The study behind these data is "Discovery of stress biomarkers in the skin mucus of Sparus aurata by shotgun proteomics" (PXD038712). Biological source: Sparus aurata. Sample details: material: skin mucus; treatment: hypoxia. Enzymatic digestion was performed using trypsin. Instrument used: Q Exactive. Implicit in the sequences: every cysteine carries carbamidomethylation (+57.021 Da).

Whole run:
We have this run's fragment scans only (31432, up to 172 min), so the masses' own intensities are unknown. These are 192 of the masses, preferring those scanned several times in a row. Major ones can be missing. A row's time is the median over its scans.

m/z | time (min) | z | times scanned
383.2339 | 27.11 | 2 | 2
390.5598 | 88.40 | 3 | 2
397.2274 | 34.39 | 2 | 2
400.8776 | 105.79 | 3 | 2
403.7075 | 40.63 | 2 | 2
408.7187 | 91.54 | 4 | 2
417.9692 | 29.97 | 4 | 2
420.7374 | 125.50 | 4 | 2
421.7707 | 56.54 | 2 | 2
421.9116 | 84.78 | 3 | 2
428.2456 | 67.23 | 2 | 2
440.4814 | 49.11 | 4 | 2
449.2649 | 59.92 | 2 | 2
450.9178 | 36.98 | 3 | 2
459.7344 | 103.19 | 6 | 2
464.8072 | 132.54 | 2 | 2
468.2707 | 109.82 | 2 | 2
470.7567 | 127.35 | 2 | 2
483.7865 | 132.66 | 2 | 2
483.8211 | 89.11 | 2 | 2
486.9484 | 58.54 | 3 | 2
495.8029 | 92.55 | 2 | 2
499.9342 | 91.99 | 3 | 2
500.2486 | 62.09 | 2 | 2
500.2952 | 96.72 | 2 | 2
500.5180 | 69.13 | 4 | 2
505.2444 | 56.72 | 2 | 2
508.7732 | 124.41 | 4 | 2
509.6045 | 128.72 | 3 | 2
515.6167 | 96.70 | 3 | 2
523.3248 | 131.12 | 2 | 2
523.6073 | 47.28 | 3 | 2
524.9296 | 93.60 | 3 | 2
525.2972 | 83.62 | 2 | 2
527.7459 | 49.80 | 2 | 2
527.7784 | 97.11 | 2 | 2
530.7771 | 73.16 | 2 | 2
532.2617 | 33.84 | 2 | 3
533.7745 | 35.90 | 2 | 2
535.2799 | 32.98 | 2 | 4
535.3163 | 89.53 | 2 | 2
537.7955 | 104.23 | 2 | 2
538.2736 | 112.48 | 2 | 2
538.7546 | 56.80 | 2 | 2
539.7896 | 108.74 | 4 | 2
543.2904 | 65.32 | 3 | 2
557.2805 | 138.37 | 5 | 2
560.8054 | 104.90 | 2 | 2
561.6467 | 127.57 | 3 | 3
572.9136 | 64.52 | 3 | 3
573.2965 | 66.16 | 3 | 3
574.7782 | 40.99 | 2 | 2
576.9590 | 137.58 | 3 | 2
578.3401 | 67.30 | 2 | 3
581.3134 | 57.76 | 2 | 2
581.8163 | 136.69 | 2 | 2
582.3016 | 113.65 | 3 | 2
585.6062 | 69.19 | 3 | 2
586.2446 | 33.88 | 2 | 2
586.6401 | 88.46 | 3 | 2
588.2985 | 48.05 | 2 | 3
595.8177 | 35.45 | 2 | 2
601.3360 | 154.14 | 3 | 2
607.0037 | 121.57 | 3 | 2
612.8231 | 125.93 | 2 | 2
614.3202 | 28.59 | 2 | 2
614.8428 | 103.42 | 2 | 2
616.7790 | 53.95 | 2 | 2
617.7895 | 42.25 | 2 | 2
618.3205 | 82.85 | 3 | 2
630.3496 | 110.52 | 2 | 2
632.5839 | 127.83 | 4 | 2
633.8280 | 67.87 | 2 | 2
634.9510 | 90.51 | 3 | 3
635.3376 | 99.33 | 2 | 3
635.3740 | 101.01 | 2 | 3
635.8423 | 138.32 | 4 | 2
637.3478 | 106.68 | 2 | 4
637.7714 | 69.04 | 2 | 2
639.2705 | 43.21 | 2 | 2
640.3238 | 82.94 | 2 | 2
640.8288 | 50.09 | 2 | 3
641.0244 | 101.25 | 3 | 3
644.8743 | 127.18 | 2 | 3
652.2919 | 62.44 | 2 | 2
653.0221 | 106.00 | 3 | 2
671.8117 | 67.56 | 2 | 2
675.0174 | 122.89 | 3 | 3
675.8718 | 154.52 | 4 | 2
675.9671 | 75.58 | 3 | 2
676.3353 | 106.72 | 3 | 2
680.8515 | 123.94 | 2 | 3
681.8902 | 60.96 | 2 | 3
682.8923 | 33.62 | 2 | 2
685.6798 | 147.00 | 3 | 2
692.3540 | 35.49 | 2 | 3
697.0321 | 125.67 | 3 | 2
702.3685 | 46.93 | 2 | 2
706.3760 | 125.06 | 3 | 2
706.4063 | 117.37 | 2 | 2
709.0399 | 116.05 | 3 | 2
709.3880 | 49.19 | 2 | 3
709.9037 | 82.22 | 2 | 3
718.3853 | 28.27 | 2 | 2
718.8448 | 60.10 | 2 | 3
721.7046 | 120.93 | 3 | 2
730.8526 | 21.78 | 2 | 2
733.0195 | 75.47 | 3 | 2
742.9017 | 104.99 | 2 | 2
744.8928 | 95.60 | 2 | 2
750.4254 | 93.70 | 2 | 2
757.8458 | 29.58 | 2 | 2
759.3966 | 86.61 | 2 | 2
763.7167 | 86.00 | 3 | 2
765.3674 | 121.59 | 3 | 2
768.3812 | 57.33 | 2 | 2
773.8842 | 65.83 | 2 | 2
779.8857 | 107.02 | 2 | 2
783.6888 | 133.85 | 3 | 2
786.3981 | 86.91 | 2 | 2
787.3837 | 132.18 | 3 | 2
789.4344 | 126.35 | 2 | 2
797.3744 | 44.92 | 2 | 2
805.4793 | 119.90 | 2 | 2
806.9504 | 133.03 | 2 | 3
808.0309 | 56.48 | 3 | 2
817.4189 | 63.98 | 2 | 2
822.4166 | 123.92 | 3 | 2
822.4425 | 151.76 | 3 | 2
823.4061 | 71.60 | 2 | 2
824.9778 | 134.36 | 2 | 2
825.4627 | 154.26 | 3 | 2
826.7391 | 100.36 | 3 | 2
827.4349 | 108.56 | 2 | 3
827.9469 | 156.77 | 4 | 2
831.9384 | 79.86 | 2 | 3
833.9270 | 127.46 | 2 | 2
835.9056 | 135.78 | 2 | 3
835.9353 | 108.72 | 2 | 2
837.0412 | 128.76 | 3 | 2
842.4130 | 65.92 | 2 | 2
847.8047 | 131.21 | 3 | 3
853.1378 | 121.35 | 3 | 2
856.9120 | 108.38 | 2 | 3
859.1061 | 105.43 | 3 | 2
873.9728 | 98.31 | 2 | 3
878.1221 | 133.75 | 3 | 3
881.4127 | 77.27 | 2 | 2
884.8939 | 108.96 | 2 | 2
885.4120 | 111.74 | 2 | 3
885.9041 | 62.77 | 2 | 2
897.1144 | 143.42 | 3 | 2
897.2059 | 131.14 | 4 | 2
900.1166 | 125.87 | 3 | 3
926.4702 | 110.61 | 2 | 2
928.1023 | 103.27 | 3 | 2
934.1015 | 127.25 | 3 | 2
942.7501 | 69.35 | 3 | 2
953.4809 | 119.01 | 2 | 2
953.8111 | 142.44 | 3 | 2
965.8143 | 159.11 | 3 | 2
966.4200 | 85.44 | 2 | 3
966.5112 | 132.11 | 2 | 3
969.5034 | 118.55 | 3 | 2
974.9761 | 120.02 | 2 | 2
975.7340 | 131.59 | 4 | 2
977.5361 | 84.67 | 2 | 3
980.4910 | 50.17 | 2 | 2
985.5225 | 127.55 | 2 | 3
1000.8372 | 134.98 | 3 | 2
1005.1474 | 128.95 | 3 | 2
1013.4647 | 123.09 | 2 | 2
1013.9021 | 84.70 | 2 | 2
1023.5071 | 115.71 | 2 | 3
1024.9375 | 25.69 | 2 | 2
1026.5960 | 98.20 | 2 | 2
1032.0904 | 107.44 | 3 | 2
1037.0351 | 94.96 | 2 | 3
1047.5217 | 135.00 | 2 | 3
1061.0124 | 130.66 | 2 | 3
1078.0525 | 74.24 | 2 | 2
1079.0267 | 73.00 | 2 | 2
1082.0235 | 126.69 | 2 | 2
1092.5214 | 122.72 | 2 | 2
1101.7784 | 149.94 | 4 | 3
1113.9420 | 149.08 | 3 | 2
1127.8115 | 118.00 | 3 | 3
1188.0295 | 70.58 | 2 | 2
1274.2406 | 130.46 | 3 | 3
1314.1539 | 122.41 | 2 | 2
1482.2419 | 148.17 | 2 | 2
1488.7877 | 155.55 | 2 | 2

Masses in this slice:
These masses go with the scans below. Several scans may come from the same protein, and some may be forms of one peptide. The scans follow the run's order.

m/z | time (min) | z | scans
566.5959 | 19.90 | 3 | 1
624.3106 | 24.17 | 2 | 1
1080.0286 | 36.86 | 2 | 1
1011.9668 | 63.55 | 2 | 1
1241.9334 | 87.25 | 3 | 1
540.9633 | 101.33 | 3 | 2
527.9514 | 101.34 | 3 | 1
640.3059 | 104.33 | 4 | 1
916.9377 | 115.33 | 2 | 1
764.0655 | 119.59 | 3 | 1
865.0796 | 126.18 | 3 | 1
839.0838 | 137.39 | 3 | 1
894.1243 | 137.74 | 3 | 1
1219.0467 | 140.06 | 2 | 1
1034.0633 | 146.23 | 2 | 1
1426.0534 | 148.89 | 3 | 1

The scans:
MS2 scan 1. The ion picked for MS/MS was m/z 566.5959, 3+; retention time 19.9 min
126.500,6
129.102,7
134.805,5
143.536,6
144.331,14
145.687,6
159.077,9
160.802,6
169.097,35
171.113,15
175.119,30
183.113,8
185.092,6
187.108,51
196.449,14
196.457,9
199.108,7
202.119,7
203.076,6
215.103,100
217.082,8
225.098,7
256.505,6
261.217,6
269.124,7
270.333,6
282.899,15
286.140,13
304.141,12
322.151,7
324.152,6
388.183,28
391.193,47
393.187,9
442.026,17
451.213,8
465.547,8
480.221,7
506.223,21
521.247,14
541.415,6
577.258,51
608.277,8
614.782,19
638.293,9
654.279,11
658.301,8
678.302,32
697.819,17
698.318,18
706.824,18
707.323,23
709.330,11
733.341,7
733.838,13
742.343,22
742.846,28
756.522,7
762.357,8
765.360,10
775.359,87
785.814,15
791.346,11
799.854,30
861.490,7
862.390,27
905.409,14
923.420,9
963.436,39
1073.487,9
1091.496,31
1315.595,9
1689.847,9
Likeliest peptide: VDAPSHQTSPTADSER
Estimated confidence: 99%
Other possibilities: none
Protein: Thyroid hormone receptor interactor 11 (TRIP11, A0A671X5V3)
Assigned peaks: 169.097 (internal-AP) | 171.113 (internal-PT-CO) | 175.119 (y(1)) | 185.092 (internal-PS) | 187.108 (a(2)) | 199.108 (internal-PT) | 215.103 (b(2)) | 217.082 (internal-SE) | 225.098 (internal-SH) | 286.140 (b(3)) | 304.141 (internal-PSH-H2O) | 322.151 (internal-PSH) | 388.183 (y(7)²⁺) | 391.193 (y(3)) | 393.187 (internal-APSH) | 506.223 (y(4)) | 577.258 (y(5)) | 614.782 (y(11)²⁺) | 638.293 (internal-PSHQTS) | 658.301 (y(12)²⁺) | 678.302 (y(6)) | 697.819 (b(14)²⁺) | 698.318 (y(13)-NH3²⁺) | 706.824 (y(13)²⁺) | 707.323 (y(13)²⁺ iso1) | 733.341 (y(14)-H2O²⁺) | 733.838 (y(14)-H2O²⁺ iso1) | 742.343 (y(14)²⁺) | 742.846 (y(14)²⁺ iso1) | 775.359 (y(7)) | 791.346 (y(15)-NH3²⁺) | 799.854 (y(15)²⁺) | 862.390 (y(8)) | 905.409 (b(9)-H2O) | 923.420 (b(9)) | 963.436 (y(9)) | 1073.487 (y(10)-H2O) | 1091.496 (y(10)) | 1315.595 (y(12))

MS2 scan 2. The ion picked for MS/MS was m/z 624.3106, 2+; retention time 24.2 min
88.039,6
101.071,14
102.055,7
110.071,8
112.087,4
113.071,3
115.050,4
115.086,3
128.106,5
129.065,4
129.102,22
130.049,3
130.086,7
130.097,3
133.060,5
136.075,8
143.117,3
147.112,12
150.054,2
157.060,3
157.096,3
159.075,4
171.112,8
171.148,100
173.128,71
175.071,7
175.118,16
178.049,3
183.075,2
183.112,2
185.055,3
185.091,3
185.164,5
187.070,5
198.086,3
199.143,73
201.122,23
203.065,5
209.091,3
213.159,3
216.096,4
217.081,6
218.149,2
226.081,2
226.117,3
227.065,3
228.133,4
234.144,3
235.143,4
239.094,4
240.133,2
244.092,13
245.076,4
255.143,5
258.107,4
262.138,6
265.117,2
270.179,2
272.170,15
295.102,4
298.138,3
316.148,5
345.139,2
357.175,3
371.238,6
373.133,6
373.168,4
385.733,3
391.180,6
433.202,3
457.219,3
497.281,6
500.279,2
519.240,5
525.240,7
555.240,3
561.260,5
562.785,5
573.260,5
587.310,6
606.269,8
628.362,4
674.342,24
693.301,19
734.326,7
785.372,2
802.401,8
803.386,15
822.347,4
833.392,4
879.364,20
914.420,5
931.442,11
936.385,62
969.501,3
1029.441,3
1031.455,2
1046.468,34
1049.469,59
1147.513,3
Likeliest peptide: VVLGGESSQEDK
Estimated confidence: 99%
Other possibilities: none
Protein: Aldehyde dehydrogenase (ALDH3B2, A0A671U8A5)
Assigned peaks: 88.039 (imm(D)) | 101.071 (imm(Q)) | 102.055 (imm(E)) | 115.050 (internal-GG) | 129.102 (y(1)-H2O) | 130.086 (y(1)-NH3) | 143.117 (internal-LG-CO) | 147.112 (y(1)) | 157.060 (internal-SS-H2O) | 159.075 (internal-GE-CO) | 171.112 (internal-LG) | 171.148 (a(2)) | 175.071 (internal-SS) | 185.164 (internal-VL-CO) | 187.070 (internal-GE) | 198.086 (internal-SQ-H2O) | 199.143 (b(2)) | 213.159 (internal-VL) | 216.096 (internal-SQ) | 217.081 (internal-ES) | 226.081 (internal-GGE-H2O) | 227.065 (internal-ED-H2O) | 228.133 (internal-LGG) | 244.092 (internal-GGE) | 245.076 (internal-ED) | 258.107 (internal-QE) | 262.138 (y(2)) | 270.179 (internal-VLG) | 345.139 (internal-SQE) | 357.175 (internal-LGGE) | 373.133 (internal-QED) | 373.168 (y(3)-H2O) | 391.180 (y(3)) | 519.240 (y(4)) | 525.240 (y(10)²⁺) | 606.269 (y(5)) | 693.301 (y(6)) | 822.347 (y(7)) | 879.364 (y(8)) | 936.385 (y(9)) | 1031.455 (y(10)-H2O) | 1049.469 (y(10))

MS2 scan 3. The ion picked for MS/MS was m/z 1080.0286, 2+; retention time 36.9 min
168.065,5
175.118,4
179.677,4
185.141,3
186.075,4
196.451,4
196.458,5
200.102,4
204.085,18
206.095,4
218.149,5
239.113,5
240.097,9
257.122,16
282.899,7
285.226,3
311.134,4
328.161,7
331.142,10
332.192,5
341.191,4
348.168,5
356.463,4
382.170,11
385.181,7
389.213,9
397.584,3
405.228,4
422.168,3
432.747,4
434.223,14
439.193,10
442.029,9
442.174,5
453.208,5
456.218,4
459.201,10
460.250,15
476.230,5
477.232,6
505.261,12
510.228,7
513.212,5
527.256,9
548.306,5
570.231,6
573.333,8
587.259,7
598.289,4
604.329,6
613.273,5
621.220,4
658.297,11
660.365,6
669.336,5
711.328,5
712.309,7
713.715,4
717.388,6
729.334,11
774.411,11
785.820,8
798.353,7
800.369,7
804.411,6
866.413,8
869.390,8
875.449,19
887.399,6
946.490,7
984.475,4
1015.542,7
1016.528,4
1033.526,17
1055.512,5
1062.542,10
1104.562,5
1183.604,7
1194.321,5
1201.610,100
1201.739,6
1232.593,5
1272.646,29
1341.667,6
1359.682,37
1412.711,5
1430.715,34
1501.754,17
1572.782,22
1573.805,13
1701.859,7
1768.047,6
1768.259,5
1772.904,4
Likeliest peptide: MAQQQAAASAPASATGGSIAGNAK
Estimated confidence: 99%
Other possibilities: none
Protein: TBL1X/Y related 1 (tbl1xr1a, A0A671UYE8)
Assigned peaks: 200.102 (internal-AQ) | 218.149 (y(2)) | 257.122 (internal-QQ) | 328.161 (internal-AQQ) | 331.142 (b(3)) | 332.192 (y(3)) | 385.181 (internal-QQQ) | 389.213 (y(4)) | 442.174 (b(4)-NH3) | 456.218 (internal-AQQQ) | 459.201 (b(4)) | 460.250 (y(5)) | 570.231 (b(5)-NH3) | 573.333 (y(6)) | 587.259 (b(5)) | 658.297 (b(6)) | 660.365 (y(7)) | 711.328 (b(7)-H2O) | 712.309 (b(7)-NH3) | 717.388 (y(8)) | 729.334 (b(7)) | 774.411 (y(9)) | 800.369 (b(8)) | 869.390 (b(9)-H2O) | 875.449 (y(10)) | 887.399 (b(9)) | 946.490 (y(11)) | 1033.526 (y(12)) | 1104.562 (y(13)) | 1183.604 (y(14)-H2O) | 1201.610 (y(14)) | 1272.646 (y(15)) | 1341.667 (y(16)-H2O) | 1359.682 (y(16)) | 1412.711 (y(17)-H2O) | 1430.715 (y(17)) | 1501.754 (y(18)) | 1572.782 (y(19))

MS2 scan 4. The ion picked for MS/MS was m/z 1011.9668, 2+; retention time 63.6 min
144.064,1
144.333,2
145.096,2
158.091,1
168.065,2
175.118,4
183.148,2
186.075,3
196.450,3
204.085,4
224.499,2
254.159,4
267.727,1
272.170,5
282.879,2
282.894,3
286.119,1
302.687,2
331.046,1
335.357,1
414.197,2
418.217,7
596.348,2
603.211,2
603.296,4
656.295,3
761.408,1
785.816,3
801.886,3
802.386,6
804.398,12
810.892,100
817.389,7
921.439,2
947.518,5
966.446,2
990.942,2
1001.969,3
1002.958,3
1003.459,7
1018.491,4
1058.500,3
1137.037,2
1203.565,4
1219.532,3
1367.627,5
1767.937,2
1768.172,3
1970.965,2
Likeliest peptide: EASDPRPHDVDGSLEGWR
Estimated confidence: 90%
Other possibilities: none
Protein: F-actin-capping protein subunit alpha (CAPZA2, A0A671V8Q1)
Assigned peaks: 158.091 (y(1)-NH3) | 175.118 (y(1)) | 254.159 (internal-PR) | 418.217 (y(3)) | 603.296 (internal-PRPHD) | 656.295 (b(6)) | 801.886 (y(14)-H2O²⁺) | 802.386 (y(14)-NH3²⁺) | 804.398 (y(7)) | 810.892 (y(14)²⁺) | 1002.958 (precursor-H2O²⁺) | 1003.459 (precursor-H2O²⁺ iso1) | 1018.491 (y(9)) | 1219.532 (b(11)) | 1367.627 (y(12))

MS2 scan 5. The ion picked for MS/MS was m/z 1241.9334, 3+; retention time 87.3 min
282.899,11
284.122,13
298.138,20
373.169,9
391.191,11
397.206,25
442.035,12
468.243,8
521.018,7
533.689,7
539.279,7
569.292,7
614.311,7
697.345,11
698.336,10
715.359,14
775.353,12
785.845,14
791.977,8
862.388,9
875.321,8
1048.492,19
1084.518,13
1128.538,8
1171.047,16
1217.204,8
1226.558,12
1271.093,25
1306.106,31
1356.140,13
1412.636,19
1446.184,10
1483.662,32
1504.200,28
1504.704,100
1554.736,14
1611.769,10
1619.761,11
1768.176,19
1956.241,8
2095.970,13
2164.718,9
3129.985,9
Likeliest peptide: LDSVAQTPEAVAAQSSAPSLTVDAPSHQTSPTADSER picked at isotope +2
Estimated confidence: 90%
Other possibilities: none
Protein: Thyroid hormone receptor interactor 11 (TRIP11, A0A671X5V3)
Assigned peaks: 284.122 (internal-DAP) | 298.138 (b(3)-H2O) | 373.169 (internal-DSVA) | 391.191 (y(3)) | 397.206 (b(4)-H2O) | 468.243 (b(5)-H2O) | 539.279 (internal-PEAVAA) | 614.311 (b(6)) | 697.345 (b(7)-H2O) | 698.336 (b(7)-NH3) | 715.359 (b(7)) | 775.353 (y(7)) | 862.388 (y(8)) | 1048.492 (y(20)²⁺) | 1171.047 (y(23)²⁺) | 1226.558 (y(24)-NH3²⁺) | 1306.106 (y(26)²⁺) | 1412.636 (y(13)) | 1483.662 (y(14)) | 1504.200 (y(30)²⁺) | 1504.704 (y(30)²⁺ iso1) | 1554.736 (y(31)²⁺) | 2095.970 (y(20))

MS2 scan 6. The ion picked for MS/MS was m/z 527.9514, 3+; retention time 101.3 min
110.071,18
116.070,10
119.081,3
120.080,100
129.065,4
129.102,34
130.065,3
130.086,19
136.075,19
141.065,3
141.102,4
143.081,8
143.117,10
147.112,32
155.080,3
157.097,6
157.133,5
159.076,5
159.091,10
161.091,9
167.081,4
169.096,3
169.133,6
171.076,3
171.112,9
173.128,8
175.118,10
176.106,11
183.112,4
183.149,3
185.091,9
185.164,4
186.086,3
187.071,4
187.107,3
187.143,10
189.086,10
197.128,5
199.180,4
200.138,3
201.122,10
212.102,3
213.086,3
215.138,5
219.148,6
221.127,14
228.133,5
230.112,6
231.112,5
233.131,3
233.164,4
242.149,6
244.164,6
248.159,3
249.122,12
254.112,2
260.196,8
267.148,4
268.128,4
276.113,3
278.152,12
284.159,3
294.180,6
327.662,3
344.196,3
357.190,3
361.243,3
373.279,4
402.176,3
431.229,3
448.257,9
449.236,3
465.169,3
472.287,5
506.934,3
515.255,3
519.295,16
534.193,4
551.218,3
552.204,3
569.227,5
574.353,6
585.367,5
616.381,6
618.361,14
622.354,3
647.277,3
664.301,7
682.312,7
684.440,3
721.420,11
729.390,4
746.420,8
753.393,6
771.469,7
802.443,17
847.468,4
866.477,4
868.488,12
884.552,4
Likeliest peptide: FTISPSTTQVAGIMK picked at isotope +1
Estimated confidence: 99%
Other possibilities: none
Protein: F-actin-capping protein subunit alpha (CAPZA2, A0A671V8Q1)
Assigned peaks: 120.080 (imm(F)) | 129.102 (y(1)-H2O) | 130.086 (y(1)-NH3) | 147.112 (y(1)) | 221.127 (a(2)) | 228.133 (internal-VAG) | 231.112 (b(2)-H2O) | 242.149 (internal-AGI) | 249.122 (b(2)) | 278.152 (y(2)) | 344.196 (b(3)-H2O) | 431.229 (b(4)-H2O) | 448.257 (y(4)) | 449.236 (b(4)) | 519.295 (y(5)) | 618.361 (y(6)) | 729.390 (y(7)-NH3) | 746.420 (y(7)) | 847.468 (y(8))

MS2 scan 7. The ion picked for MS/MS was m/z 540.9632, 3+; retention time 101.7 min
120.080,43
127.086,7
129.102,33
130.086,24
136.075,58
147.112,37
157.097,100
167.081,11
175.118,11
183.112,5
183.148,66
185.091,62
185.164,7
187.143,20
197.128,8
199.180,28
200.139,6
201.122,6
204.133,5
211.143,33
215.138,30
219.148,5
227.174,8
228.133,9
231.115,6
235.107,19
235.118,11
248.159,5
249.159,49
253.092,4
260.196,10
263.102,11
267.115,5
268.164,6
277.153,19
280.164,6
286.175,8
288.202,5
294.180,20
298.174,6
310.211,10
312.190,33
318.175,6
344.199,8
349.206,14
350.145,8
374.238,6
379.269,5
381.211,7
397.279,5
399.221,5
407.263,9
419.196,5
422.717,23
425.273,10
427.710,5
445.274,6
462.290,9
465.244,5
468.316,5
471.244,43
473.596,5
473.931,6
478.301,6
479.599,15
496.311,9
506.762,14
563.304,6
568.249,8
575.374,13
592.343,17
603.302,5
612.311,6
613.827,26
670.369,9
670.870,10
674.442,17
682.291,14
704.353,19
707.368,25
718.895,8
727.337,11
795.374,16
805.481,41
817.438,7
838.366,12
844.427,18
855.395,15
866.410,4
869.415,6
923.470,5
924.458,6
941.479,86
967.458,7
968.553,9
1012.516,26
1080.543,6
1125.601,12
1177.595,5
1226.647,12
Likeliest peptide: no reliable match

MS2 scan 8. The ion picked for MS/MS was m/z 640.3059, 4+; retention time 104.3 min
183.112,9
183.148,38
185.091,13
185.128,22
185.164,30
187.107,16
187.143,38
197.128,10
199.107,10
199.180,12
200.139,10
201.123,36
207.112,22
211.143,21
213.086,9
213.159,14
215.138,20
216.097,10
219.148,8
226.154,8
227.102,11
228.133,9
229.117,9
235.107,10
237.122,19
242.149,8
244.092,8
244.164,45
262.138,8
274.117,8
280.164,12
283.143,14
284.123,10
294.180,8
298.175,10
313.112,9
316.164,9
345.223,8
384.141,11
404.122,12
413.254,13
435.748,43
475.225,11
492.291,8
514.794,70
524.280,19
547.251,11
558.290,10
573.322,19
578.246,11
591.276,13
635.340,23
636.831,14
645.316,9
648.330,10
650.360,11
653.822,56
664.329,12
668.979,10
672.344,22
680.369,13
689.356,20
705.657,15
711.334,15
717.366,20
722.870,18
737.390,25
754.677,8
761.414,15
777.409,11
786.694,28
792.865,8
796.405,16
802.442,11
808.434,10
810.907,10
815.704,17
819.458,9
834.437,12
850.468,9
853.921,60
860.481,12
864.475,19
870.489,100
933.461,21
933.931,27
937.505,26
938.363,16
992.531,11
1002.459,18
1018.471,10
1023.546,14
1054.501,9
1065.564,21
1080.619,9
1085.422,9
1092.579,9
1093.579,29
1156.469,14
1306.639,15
Likeliest peptide: ISPEQHCDFTAEDLRDLGEIGR
Estimated confidence: 99%
Other possibilities: none
Protein: a variant or close relative of mitogen-activated protein kinase kinase (MAP2K4, A0A671X306)
Assigned peaks: 183.112 (b(2)-H2O) | 201.123 (b(2)) | 280.164 (b(3)-H2O) | 298.175 (b(3)) | 345.223 (y(3)) | 514.794 (y(9)²⁺) | 636.831 (y(11)²⁺) | 672.344 (y(12)²⁺) | 711.334 (y(18)³⁺) | 722.870 (y(13)²⁺) | 786.694 (y(20)³⁺) | 796.405 (y(14)²⁺) | 815.704 (y(21)³⁺) | 853.921 (y(15)²⁺) | 933.931 (y(16)²⁺) | 1002.459 (y(17)²⁺)

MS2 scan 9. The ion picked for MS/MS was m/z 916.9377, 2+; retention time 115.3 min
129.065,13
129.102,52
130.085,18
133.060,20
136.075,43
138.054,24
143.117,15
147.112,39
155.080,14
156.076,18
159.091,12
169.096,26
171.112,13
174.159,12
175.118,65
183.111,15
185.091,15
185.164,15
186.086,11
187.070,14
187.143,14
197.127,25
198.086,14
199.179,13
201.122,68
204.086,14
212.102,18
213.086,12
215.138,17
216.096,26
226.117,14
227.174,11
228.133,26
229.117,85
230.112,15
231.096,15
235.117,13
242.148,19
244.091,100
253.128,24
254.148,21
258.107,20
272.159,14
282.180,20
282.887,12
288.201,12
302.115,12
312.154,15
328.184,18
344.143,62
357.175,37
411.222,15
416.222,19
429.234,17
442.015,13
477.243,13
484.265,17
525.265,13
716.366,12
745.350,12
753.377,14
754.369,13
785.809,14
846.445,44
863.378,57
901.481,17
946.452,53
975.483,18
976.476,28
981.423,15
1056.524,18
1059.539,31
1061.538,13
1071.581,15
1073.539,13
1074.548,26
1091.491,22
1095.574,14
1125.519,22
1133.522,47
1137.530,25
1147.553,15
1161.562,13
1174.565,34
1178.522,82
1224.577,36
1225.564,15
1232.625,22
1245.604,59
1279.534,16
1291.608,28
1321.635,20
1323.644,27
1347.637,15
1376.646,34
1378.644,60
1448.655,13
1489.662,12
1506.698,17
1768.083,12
Likeliest peptide: IDDLMADITEQQDVAR
Estimated confidence: 99%
Other possibilities: none
Protein: Charged multivesicular body protein 4C (chmp4c, A0A671VSL0)
Assigned peaks: 175.118 (y(1)) | 201.122 (a(2)) | 229.117 (b(2)) | 344.143 (b(3)) | 716.366 (y(6)) | 946.452 (y(8)) | 1059.539 (y(9)) | 1174.565 (y(10)) | 1245.604 (y(11)) | 1376.646 (y(12))

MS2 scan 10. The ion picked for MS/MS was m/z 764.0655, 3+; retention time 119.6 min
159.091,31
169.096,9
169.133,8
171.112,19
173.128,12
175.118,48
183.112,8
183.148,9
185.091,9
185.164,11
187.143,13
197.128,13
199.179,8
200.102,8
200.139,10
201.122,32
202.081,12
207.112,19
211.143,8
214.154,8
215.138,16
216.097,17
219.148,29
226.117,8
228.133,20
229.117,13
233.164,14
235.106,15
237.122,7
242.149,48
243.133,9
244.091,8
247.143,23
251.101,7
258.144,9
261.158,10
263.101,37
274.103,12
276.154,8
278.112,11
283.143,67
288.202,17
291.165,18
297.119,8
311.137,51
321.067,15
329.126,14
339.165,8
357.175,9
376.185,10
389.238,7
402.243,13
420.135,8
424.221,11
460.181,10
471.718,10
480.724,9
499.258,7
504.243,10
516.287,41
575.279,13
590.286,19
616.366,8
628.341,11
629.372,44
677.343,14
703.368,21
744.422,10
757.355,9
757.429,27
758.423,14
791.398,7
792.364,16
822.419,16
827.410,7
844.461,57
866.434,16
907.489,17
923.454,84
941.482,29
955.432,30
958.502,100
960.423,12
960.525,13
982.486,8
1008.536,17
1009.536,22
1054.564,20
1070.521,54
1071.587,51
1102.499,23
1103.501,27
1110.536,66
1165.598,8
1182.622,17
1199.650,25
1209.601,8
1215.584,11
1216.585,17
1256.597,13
Likeliest peptide: FDIQANSTTLQLNSQLNNIR
Estimated confidence: 99%
Other possibilities: none
Protein: Multivesicular body subunit 12A (mvb12a, A0A671WEV6)
Assigned peaks: 175.118 (y(1)) | 235.106 (a(2)) | 263.101 (b(2)) | 288.202 (y(2)) | 357.175 (internal-DIQ) | 376.185 (b(3)) | 402.243 (y(3)) | 499.258 (y(4)-NH3) | 504.243 (b(4)) | 516.287 (y(4)) | 575.279 (b(5)) | 629.372 (y(5)) | 757.429 (y(6)) | 844.461 (y(7)) | 941.482 (y(8)-NH3) | 958.502 (y(8)) | 1054.564 (y(9)-NH3) | 1071.587 (y(9)) | 1182.622 (y(10)-NH3) | 1199.650 (y(10))

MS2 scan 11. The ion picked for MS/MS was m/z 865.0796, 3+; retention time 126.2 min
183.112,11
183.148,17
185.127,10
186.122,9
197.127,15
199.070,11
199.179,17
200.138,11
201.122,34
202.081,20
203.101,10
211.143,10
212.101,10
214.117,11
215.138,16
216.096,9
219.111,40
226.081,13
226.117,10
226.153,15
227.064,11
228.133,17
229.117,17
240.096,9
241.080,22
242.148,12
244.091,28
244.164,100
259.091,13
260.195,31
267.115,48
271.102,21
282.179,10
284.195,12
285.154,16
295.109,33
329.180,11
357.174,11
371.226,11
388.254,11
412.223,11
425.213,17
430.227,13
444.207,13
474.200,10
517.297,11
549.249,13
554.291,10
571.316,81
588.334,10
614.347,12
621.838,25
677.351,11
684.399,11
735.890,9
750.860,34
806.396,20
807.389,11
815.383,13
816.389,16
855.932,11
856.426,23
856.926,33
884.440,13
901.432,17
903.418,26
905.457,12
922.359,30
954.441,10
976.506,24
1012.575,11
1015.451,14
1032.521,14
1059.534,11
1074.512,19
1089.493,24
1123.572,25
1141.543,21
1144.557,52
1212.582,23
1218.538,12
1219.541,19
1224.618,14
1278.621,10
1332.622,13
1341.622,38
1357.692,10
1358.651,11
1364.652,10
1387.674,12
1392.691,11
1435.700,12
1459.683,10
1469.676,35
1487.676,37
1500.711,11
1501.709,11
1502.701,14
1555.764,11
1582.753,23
Likeliest peptide: SLQDIENEYNYTFAVEESASKR
Estimated confidence: 90%
Other possibilities: none
Protein: Multivesicular body subunit 12A (mvb12a, A0A671WEV6)
Assigned peaks: 183.112 (b(2)-H2O) | 201.122 (b(2)) | 329.180 (b(3)) | 444.207 (b(4)) | 677.351 (y(6)) | 806.396 (y(7)) | 905.457 (y(8)) | 954.441 (y(16)²⁺) | 976.506 (y(9)) | 1123.572 (y(10)) | 1224.618 (y(11)) | 1387.674 (y(12)) | 1501.709 (y(13)) | 1502.701 (y(13) iso1)

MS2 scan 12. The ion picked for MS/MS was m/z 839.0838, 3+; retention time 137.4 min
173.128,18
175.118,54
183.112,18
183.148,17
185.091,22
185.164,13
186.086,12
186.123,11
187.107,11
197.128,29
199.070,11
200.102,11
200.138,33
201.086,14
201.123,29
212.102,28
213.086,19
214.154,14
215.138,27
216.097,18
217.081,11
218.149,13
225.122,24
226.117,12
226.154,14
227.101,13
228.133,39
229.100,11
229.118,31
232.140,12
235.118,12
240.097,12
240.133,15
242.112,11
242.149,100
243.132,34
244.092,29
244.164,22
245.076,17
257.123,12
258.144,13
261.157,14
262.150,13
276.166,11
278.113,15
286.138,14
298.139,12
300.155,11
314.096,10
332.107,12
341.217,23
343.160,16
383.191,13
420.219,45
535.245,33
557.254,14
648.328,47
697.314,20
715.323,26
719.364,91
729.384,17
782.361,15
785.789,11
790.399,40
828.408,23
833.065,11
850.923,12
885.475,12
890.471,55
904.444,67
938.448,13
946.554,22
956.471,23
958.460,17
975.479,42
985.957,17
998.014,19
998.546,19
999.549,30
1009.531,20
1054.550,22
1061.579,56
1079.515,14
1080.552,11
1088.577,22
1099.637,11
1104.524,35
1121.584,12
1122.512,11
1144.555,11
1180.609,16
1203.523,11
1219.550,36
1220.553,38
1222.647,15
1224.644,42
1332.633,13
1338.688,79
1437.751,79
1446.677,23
Likeliest peptide: LEDQASALQINLDEANAALDSASR
Estimated confidence: 99%
Other possibilities: none
Protein: Thyroid hormone receptor interactor 11 (TRIP11, A0A671X5V3)
Assigned peaks: 175.118 (y(1)) | 215.138 (a(2)) | 225.122 (b(2)-H2O) | 243.132 (b(2)) | 257.123 (internal-ANA) | 262.150 (y(2)) | 300.155 (internal-ALD) | 341.217 (internal-INL) | 343.160 (internal-NLD) | 420.219 (y(4)) | 535.245 (y(5)) | 557.254 (b(5)) | 648.328 (y(6)) | 697.314 (b(7)-H2O) | 715.323 (b(7)) | 719.364 (y(7)) | 790.399 (y(8)) | 828.408 (b(8)) | 904.444 (y(9)) | 938.448 (b(9)-H2O) | 956.471 (b(9)) | 958.460 (y(10)-NH3) | 975.479 (y(10)) | 1104.524 (y(11)) | 1219.550 (y(12)) | 1220.553 (y(12) iso1) | 1332.633 (y(13)) | 1446.677 (y(14))

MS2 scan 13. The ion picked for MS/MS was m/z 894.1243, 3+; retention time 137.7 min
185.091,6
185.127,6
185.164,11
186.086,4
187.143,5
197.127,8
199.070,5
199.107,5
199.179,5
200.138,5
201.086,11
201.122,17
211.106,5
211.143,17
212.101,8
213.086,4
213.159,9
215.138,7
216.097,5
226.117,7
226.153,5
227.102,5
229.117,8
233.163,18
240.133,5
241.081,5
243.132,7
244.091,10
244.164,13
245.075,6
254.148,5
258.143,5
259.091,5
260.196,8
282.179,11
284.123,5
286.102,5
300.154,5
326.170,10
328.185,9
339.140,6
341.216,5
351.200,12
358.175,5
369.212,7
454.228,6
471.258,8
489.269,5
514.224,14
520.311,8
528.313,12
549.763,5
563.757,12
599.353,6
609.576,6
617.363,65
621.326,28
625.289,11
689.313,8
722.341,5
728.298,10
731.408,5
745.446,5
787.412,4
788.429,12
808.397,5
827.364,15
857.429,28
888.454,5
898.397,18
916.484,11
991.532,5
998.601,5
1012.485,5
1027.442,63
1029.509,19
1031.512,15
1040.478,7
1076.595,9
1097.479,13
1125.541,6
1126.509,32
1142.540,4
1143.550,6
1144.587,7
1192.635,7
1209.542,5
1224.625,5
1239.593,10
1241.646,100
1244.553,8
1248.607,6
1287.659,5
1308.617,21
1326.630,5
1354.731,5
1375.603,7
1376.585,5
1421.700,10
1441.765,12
Likeliest peptide: SNHPYEVAEVISLPIDQGNPPYLK
Estimated confidence: 99%
Other possibilities: none
Protein: CutA divalent cation tolerance homolog (CUTA, A0A671W3F6)
Assigned peaks: 185.164 (internal-VI-CO) | 186.086 (internal-QG) | 201.086 (internal-AE) | 201.122 (internal-IS) | 211.106 (internal-EV-H2O) | 211.143 (internal-LP) | 212.101 (internal-NP) | 213.159 (internal-VI) | 216.097 (internal-DQ-CO) | 229.117 (internal-EV) | 244.091 (internal-DQ) | 260.196 (y(2)) | 300.154 (internal-EVA) | 326.170 (internal-PID) | 339.140 (b(3)) | 358.175 (internal-PPY) | 454.228 (internal-PIDQ) | 471.258 (internal-PPYL) | 514.224 (b(9)²⁺) | 520.311 (y(4)) | 563.757 (b(10)²⁺) | 617.363 (y(5)) | 621.326 (y(11)²⁺) | 625.289 (internal-PIDQGN) | 689.313 (internal-PYEVAE) | 728.298 (b(6)) | 731.408 (y(6)) | 788.429 (y(7)) | 827.364 (b(7)) | 888.454 (precursor-NH3³⁺) | 898.397 (b(8)) | 916.484 (y(8)) | 1027.442 (b(9)) | 1031.512 (y(9)) | 1126.509 (b(10)) | 1144.587 (y(10)) | 1224.625 (y(11)-NH3) | 1239.593 (b(11)) | 1241.646 (y(11)) | 1308.617 (b(12)-H2O) | 1326.630 (b(12)) | 1354.731 (y(12)) | 1421.700 (b(13)-H2O) | 1441.765 (y(13))

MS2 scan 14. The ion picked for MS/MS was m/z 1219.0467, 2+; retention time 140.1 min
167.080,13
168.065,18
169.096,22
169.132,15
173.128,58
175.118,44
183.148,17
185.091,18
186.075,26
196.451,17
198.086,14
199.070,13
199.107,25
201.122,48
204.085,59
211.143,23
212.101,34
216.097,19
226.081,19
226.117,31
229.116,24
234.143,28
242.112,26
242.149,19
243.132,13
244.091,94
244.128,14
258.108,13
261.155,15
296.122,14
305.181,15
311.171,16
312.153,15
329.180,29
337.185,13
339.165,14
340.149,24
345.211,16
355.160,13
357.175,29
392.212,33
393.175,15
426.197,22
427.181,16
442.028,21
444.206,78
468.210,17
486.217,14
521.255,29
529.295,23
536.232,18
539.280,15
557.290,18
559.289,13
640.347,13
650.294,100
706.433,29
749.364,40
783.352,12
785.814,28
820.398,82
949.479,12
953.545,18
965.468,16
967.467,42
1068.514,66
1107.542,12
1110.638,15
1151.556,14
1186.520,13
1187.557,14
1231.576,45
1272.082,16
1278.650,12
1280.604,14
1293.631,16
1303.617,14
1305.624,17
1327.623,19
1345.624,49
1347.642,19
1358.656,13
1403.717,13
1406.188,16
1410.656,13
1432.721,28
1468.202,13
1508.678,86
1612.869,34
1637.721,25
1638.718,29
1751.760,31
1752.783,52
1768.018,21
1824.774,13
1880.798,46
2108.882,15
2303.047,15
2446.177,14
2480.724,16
Against scan 11, this peptide measures about 156.14 Da lighter. The peaks in common include that scan's b(2), b(3) and b(4).
Likeliest peptide: SLQDIENEYNYTFAVEESASK
Estimated confidence: 90%
Other possibilities: none
Protein: Multivesicular body subunit 12A (mvb12a, A0A671WEV6)
Assigned peaks: 173.128 (a(2)) | 201.122 (b(2)) | 216.097 (internal-QD-CO) | 229.116 (internal-DI) | 234.143 (y(2)) | 242.149 (internal-LQ) | 243.132 (internal-IE) | 244.091 (internal-QD) | 305.181 (y(3)) | 311.171 (b(3)-H2O) | 312.153 (b(3)-NH3) | 329.180 (b(3)) | 357.175 (internal-LQD) | 392.212 (y(4)) | 426.197 (b(4)-H2O) | 427.181 (b(4)-NH3) | 444.206 (b(4)) | 486.217 (internal-QDIE) | 521.255 (y(5)) | 529.295 (a(5)) | 539.280 (b(5)-H2O) | 557.290 (b(5)) | 650.294 (y(6)) | 749.364 (y(7)) | 783.352 (b(7)-NH3) | 820.398 (y(8)) | 967.467 (y(9)) | 1068.514 (y(10)) | 1231.576 (y(11)) | 1345.624 (y(12)) | 1508.678 (y(13)) | 1637.721 (y(14)) | 1638.718 (y(14) iso1) | 1751.760 (y(15)) | 1880.798 (y(16))

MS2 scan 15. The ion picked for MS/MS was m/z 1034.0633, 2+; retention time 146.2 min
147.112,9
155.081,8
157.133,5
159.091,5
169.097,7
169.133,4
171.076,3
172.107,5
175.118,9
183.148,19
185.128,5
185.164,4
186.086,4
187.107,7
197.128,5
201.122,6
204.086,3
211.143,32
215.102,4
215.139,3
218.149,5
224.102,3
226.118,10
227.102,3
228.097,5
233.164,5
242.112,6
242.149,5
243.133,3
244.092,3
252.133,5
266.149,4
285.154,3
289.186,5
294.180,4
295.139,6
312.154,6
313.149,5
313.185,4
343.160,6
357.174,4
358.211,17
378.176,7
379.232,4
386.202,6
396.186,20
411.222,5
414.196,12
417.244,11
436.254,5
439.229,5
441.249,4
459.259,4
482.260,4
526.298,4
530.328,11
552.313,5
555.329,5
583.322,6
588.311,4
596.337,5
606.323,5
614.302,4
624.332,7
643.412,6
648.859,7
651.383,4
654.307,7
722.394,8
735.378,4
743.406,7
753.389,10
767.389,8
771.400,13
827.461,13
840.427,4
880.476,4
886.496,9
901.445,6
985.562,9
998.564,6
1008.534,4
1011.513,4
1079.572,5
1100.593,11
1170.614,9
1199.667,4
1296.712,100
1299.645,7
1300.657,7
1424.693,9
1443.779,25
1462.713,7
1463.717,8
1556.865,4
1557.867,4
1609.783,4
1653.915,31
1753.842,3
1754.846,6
Likeliest peptide: TSGPAPLFPVDVNEILGAAAK
Estimated confidence: 99%
Other possibilities: none
Protein: Ataxin-2-like protein (LOC115571262, A0A671YLL6)
Assigned peaks: 147.112 (y(1)) | 155.081 (internal-GP) | 169.097 (internal-PA) | 169.133 (internal-PV-CO) | 171.076 (b(2)-H2O) | 183.148 (internal-PL-CO) | 187.107 (internal-VD-CO) | 197.128 (internal-PV) | 201.122 (y(2)-NH3) | 211.143 (internal-PL) | 215.102 (internal-VD) | 215.139 (internal-EI-CO) | 218.149 (y(2)) | 224.102 (internal-SGP-H2O) | 226.118 (internal-GPA) | 228.097 (b(3)-H2O) | 242.112 (internal-SGP) | 242.149 (internal-LGA) | 243.133 (internal-EI) | 244.092 (internal-NE) | 266.149 (internal-PAP) | 289.186 (y(3)) | 312.154 (internal-PVD) | 313.149 (internal-SGPA) | 313.185 (internal-LGAA) | 343.160 (b(4)) | 357.174 (internal-NEI) | 358.211 (internal-PLF) | 379.232 (internal-PAPL) | 386.202 (a(5)) | 396.186 (b(5)-H2O) | 411.222 (internal-PVDV) | 414.196 (b(5)) | 417.244 (y(5)) | 526.298 (internal-PAPLF) | 530.328 (y(6)) | 596.337 (a(7)) | 606.323 (b(7)-H2O) | 624.332 (b(7)) | 643.412 (y(7)) | 648.859 (y(13)²⁺) | 654.307 (internal-PVDVNE) | 722.394 (y(14)²⁺) | 743.406 (a(8)) | 753.389 (b(8)-H2O) | 771.400 (b(8)) | 827.461 (y(16)²⁺) | 886.496 (y(9)) | 985.562 (y(10)) | 1100.593 (y(11)) | 1199.667 (y(12)) | 1296.712 (y(13)) | 1424.693 (b(14)) | 1443.779 (y(14)) | 1556.865 (y(15)) | 1557.867 (y(15) iso1) | 1653.915 (y(16))

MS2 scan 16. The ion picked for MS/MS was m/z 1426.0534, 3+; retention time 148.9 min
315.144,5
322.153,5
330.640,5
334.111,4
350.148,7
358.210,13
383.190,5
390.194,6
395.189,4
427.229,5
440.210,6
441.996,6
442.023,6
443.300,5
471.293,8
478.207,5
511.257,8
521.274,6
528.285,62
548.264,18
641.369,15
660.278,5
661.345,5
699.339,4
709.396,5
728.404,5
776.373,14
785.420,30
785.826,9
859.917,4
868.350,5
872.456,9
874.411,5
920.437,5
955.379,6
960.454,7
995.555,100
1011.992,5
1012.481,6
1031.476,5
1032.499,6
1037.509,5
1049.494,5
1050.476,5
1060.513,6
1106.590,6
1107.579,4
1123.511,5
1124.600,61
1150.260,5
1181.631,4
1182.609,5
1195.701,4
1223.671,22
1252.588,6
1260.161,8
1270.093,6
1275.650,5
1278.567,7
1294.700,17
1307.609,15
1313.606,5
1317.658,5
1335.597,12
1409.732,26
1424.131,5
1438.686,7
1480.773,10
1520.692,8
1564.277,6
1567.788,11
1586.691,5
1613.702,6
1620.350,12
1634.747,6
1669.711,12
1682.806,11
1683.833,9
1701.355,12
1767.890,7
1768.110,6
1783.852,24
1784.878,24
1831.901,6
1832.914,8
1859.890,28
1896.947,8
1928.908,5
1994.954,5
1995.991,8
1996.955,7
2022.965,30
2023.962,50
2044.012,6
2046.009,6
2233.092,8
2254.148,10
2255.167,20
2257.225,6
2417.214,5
Likeliest peptide: YWQTCIADLRPDNLIYPIFITDSADAVEPIGSLPGQAR
Estimated confidence: 99%
Other possibilities: none
Protein: Delta-aminolevulinic acid dehydratase (ALAD, A0A671XVW2)
Assigned peaks: 315.144 (internal-WQ) | 322.153 (a(2)) | 350.148 (b(2)) | 358.210 (internal-PIF) | 440.210 (internal-PDNL) | 471.293 (internal-PIFI) | 478.207 (b(3)) | 511.257 (y(5)-NH3) | 521.274 (internal-YPIF) | 528.285 (y(5)) | 641.369 (y(6)) | 728.404 (y(7)) | 785.420 (y(8)) | 995.555 (y(10)) | 1011.992 (b(16)²⁺) | 1060.513 (b(17)²⁺) | 1106.590 (y(11)-H2O) | 1107.579 (y(11)-NH3) | 1124.600 (y(11)) | 1223.671 (y(12)) | 1294.700 (y(13)) | 1307.609 (b(10)) | 1409.732 (y(14)) | 1480.773 (y(15)) | 1567.788 (y(16)) | 1682.806 (y(17)) | 1783.852 (y(18)) | 1831.901 (a(15)) | 1832.914 (a(15) iso1) | 1859.890 (b(15)) | 1896.947 (y(19)) | 1994.954 (a(16)) | 2022.965 (b(16)) | 2023.962 (b(16) iso1) | 2044.012 (y(20)) | 2233.092 (b(18)) | 2254.148 (y(22)) | 2255.167 (y(22) iso1) | 2417.214 (y(23))

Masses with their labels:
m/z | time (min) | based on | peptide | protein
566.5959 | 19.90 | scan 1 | VDAPSHQTSPTADSER | TRIP11
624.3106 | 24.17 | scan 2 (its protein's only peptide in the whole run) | VVLGGESSQEDK | ALDH3B2 (rests on one peptide)
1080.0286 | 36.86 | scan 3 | MAQQQAAASAPASATGGSIAGNAK | tbl1xr1a
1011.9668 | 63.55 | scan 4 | EASDPRPHDVDGSLEGWR | CAPZA2
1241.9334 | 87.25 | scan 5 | LDSVAQTPEAVAAQSSAPSLTVDAPSHQTSPTADSER picked at isotope +2 | TRIP11
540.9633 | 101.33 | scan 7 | no label | -
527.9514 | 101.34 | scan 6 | FTISPSTTQVAGIMK picked at isotope +1 | CAPZA2
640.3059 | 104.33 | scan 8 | ISPEQHCDFTAEDLRDLGEIGR | a variant or close relative of MAP2K4
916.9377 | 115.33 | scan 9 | IDDLMADITEQQDVAR | chmp4c
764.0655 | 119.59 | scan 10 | FDIQANSTTLQLNSQLNNIR | mvb12a
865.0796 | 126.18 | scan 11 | SLQDIENEYNYTFAVEESASKR | mvb12a
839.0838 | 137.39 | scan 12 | LEDQASALQINLDEANAALDSASR | TRIP11
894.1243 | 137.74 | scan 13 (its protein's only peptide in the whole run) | SNHPYEVAEVISLPIDQGNPPYLK | CUTA (rests on one peptide)
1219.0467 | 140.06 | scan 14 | SLQDIENEYNYTFAVEESASK | mvb12a
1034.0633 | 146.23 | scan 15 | TSGPAPLFPVDVNEILGAAAK | Ataxin-2-like protein (A0A671YLL6)
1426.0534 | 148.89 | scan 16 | YWQTCIADLRPDNLIYPIFITDSADAVEPIGSLPGQAR | ALAD

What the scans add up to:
- Scans 1, 5 and 12: 3 peptides of Thyroid hormone receptor interactor 11 (TRIP11, A0A671X5V3). These scans cover residues 1300-1336 and 1700-1723 of its 1967 residues.
- Scans 4 and 6: 2 peptides of F-actin-capping protein subunit alpha (CAPZA2, A0A671V8Q1). These scans cover residues 120-137 and 195-209 of its 302 residues.
- Scans 10, 11 and 14: 3 peptides of Multivesicular body subunit 12A (mvb12a, A0A671WEV6). These scans cover residues 276-295 and 298-319 of its 333 residues.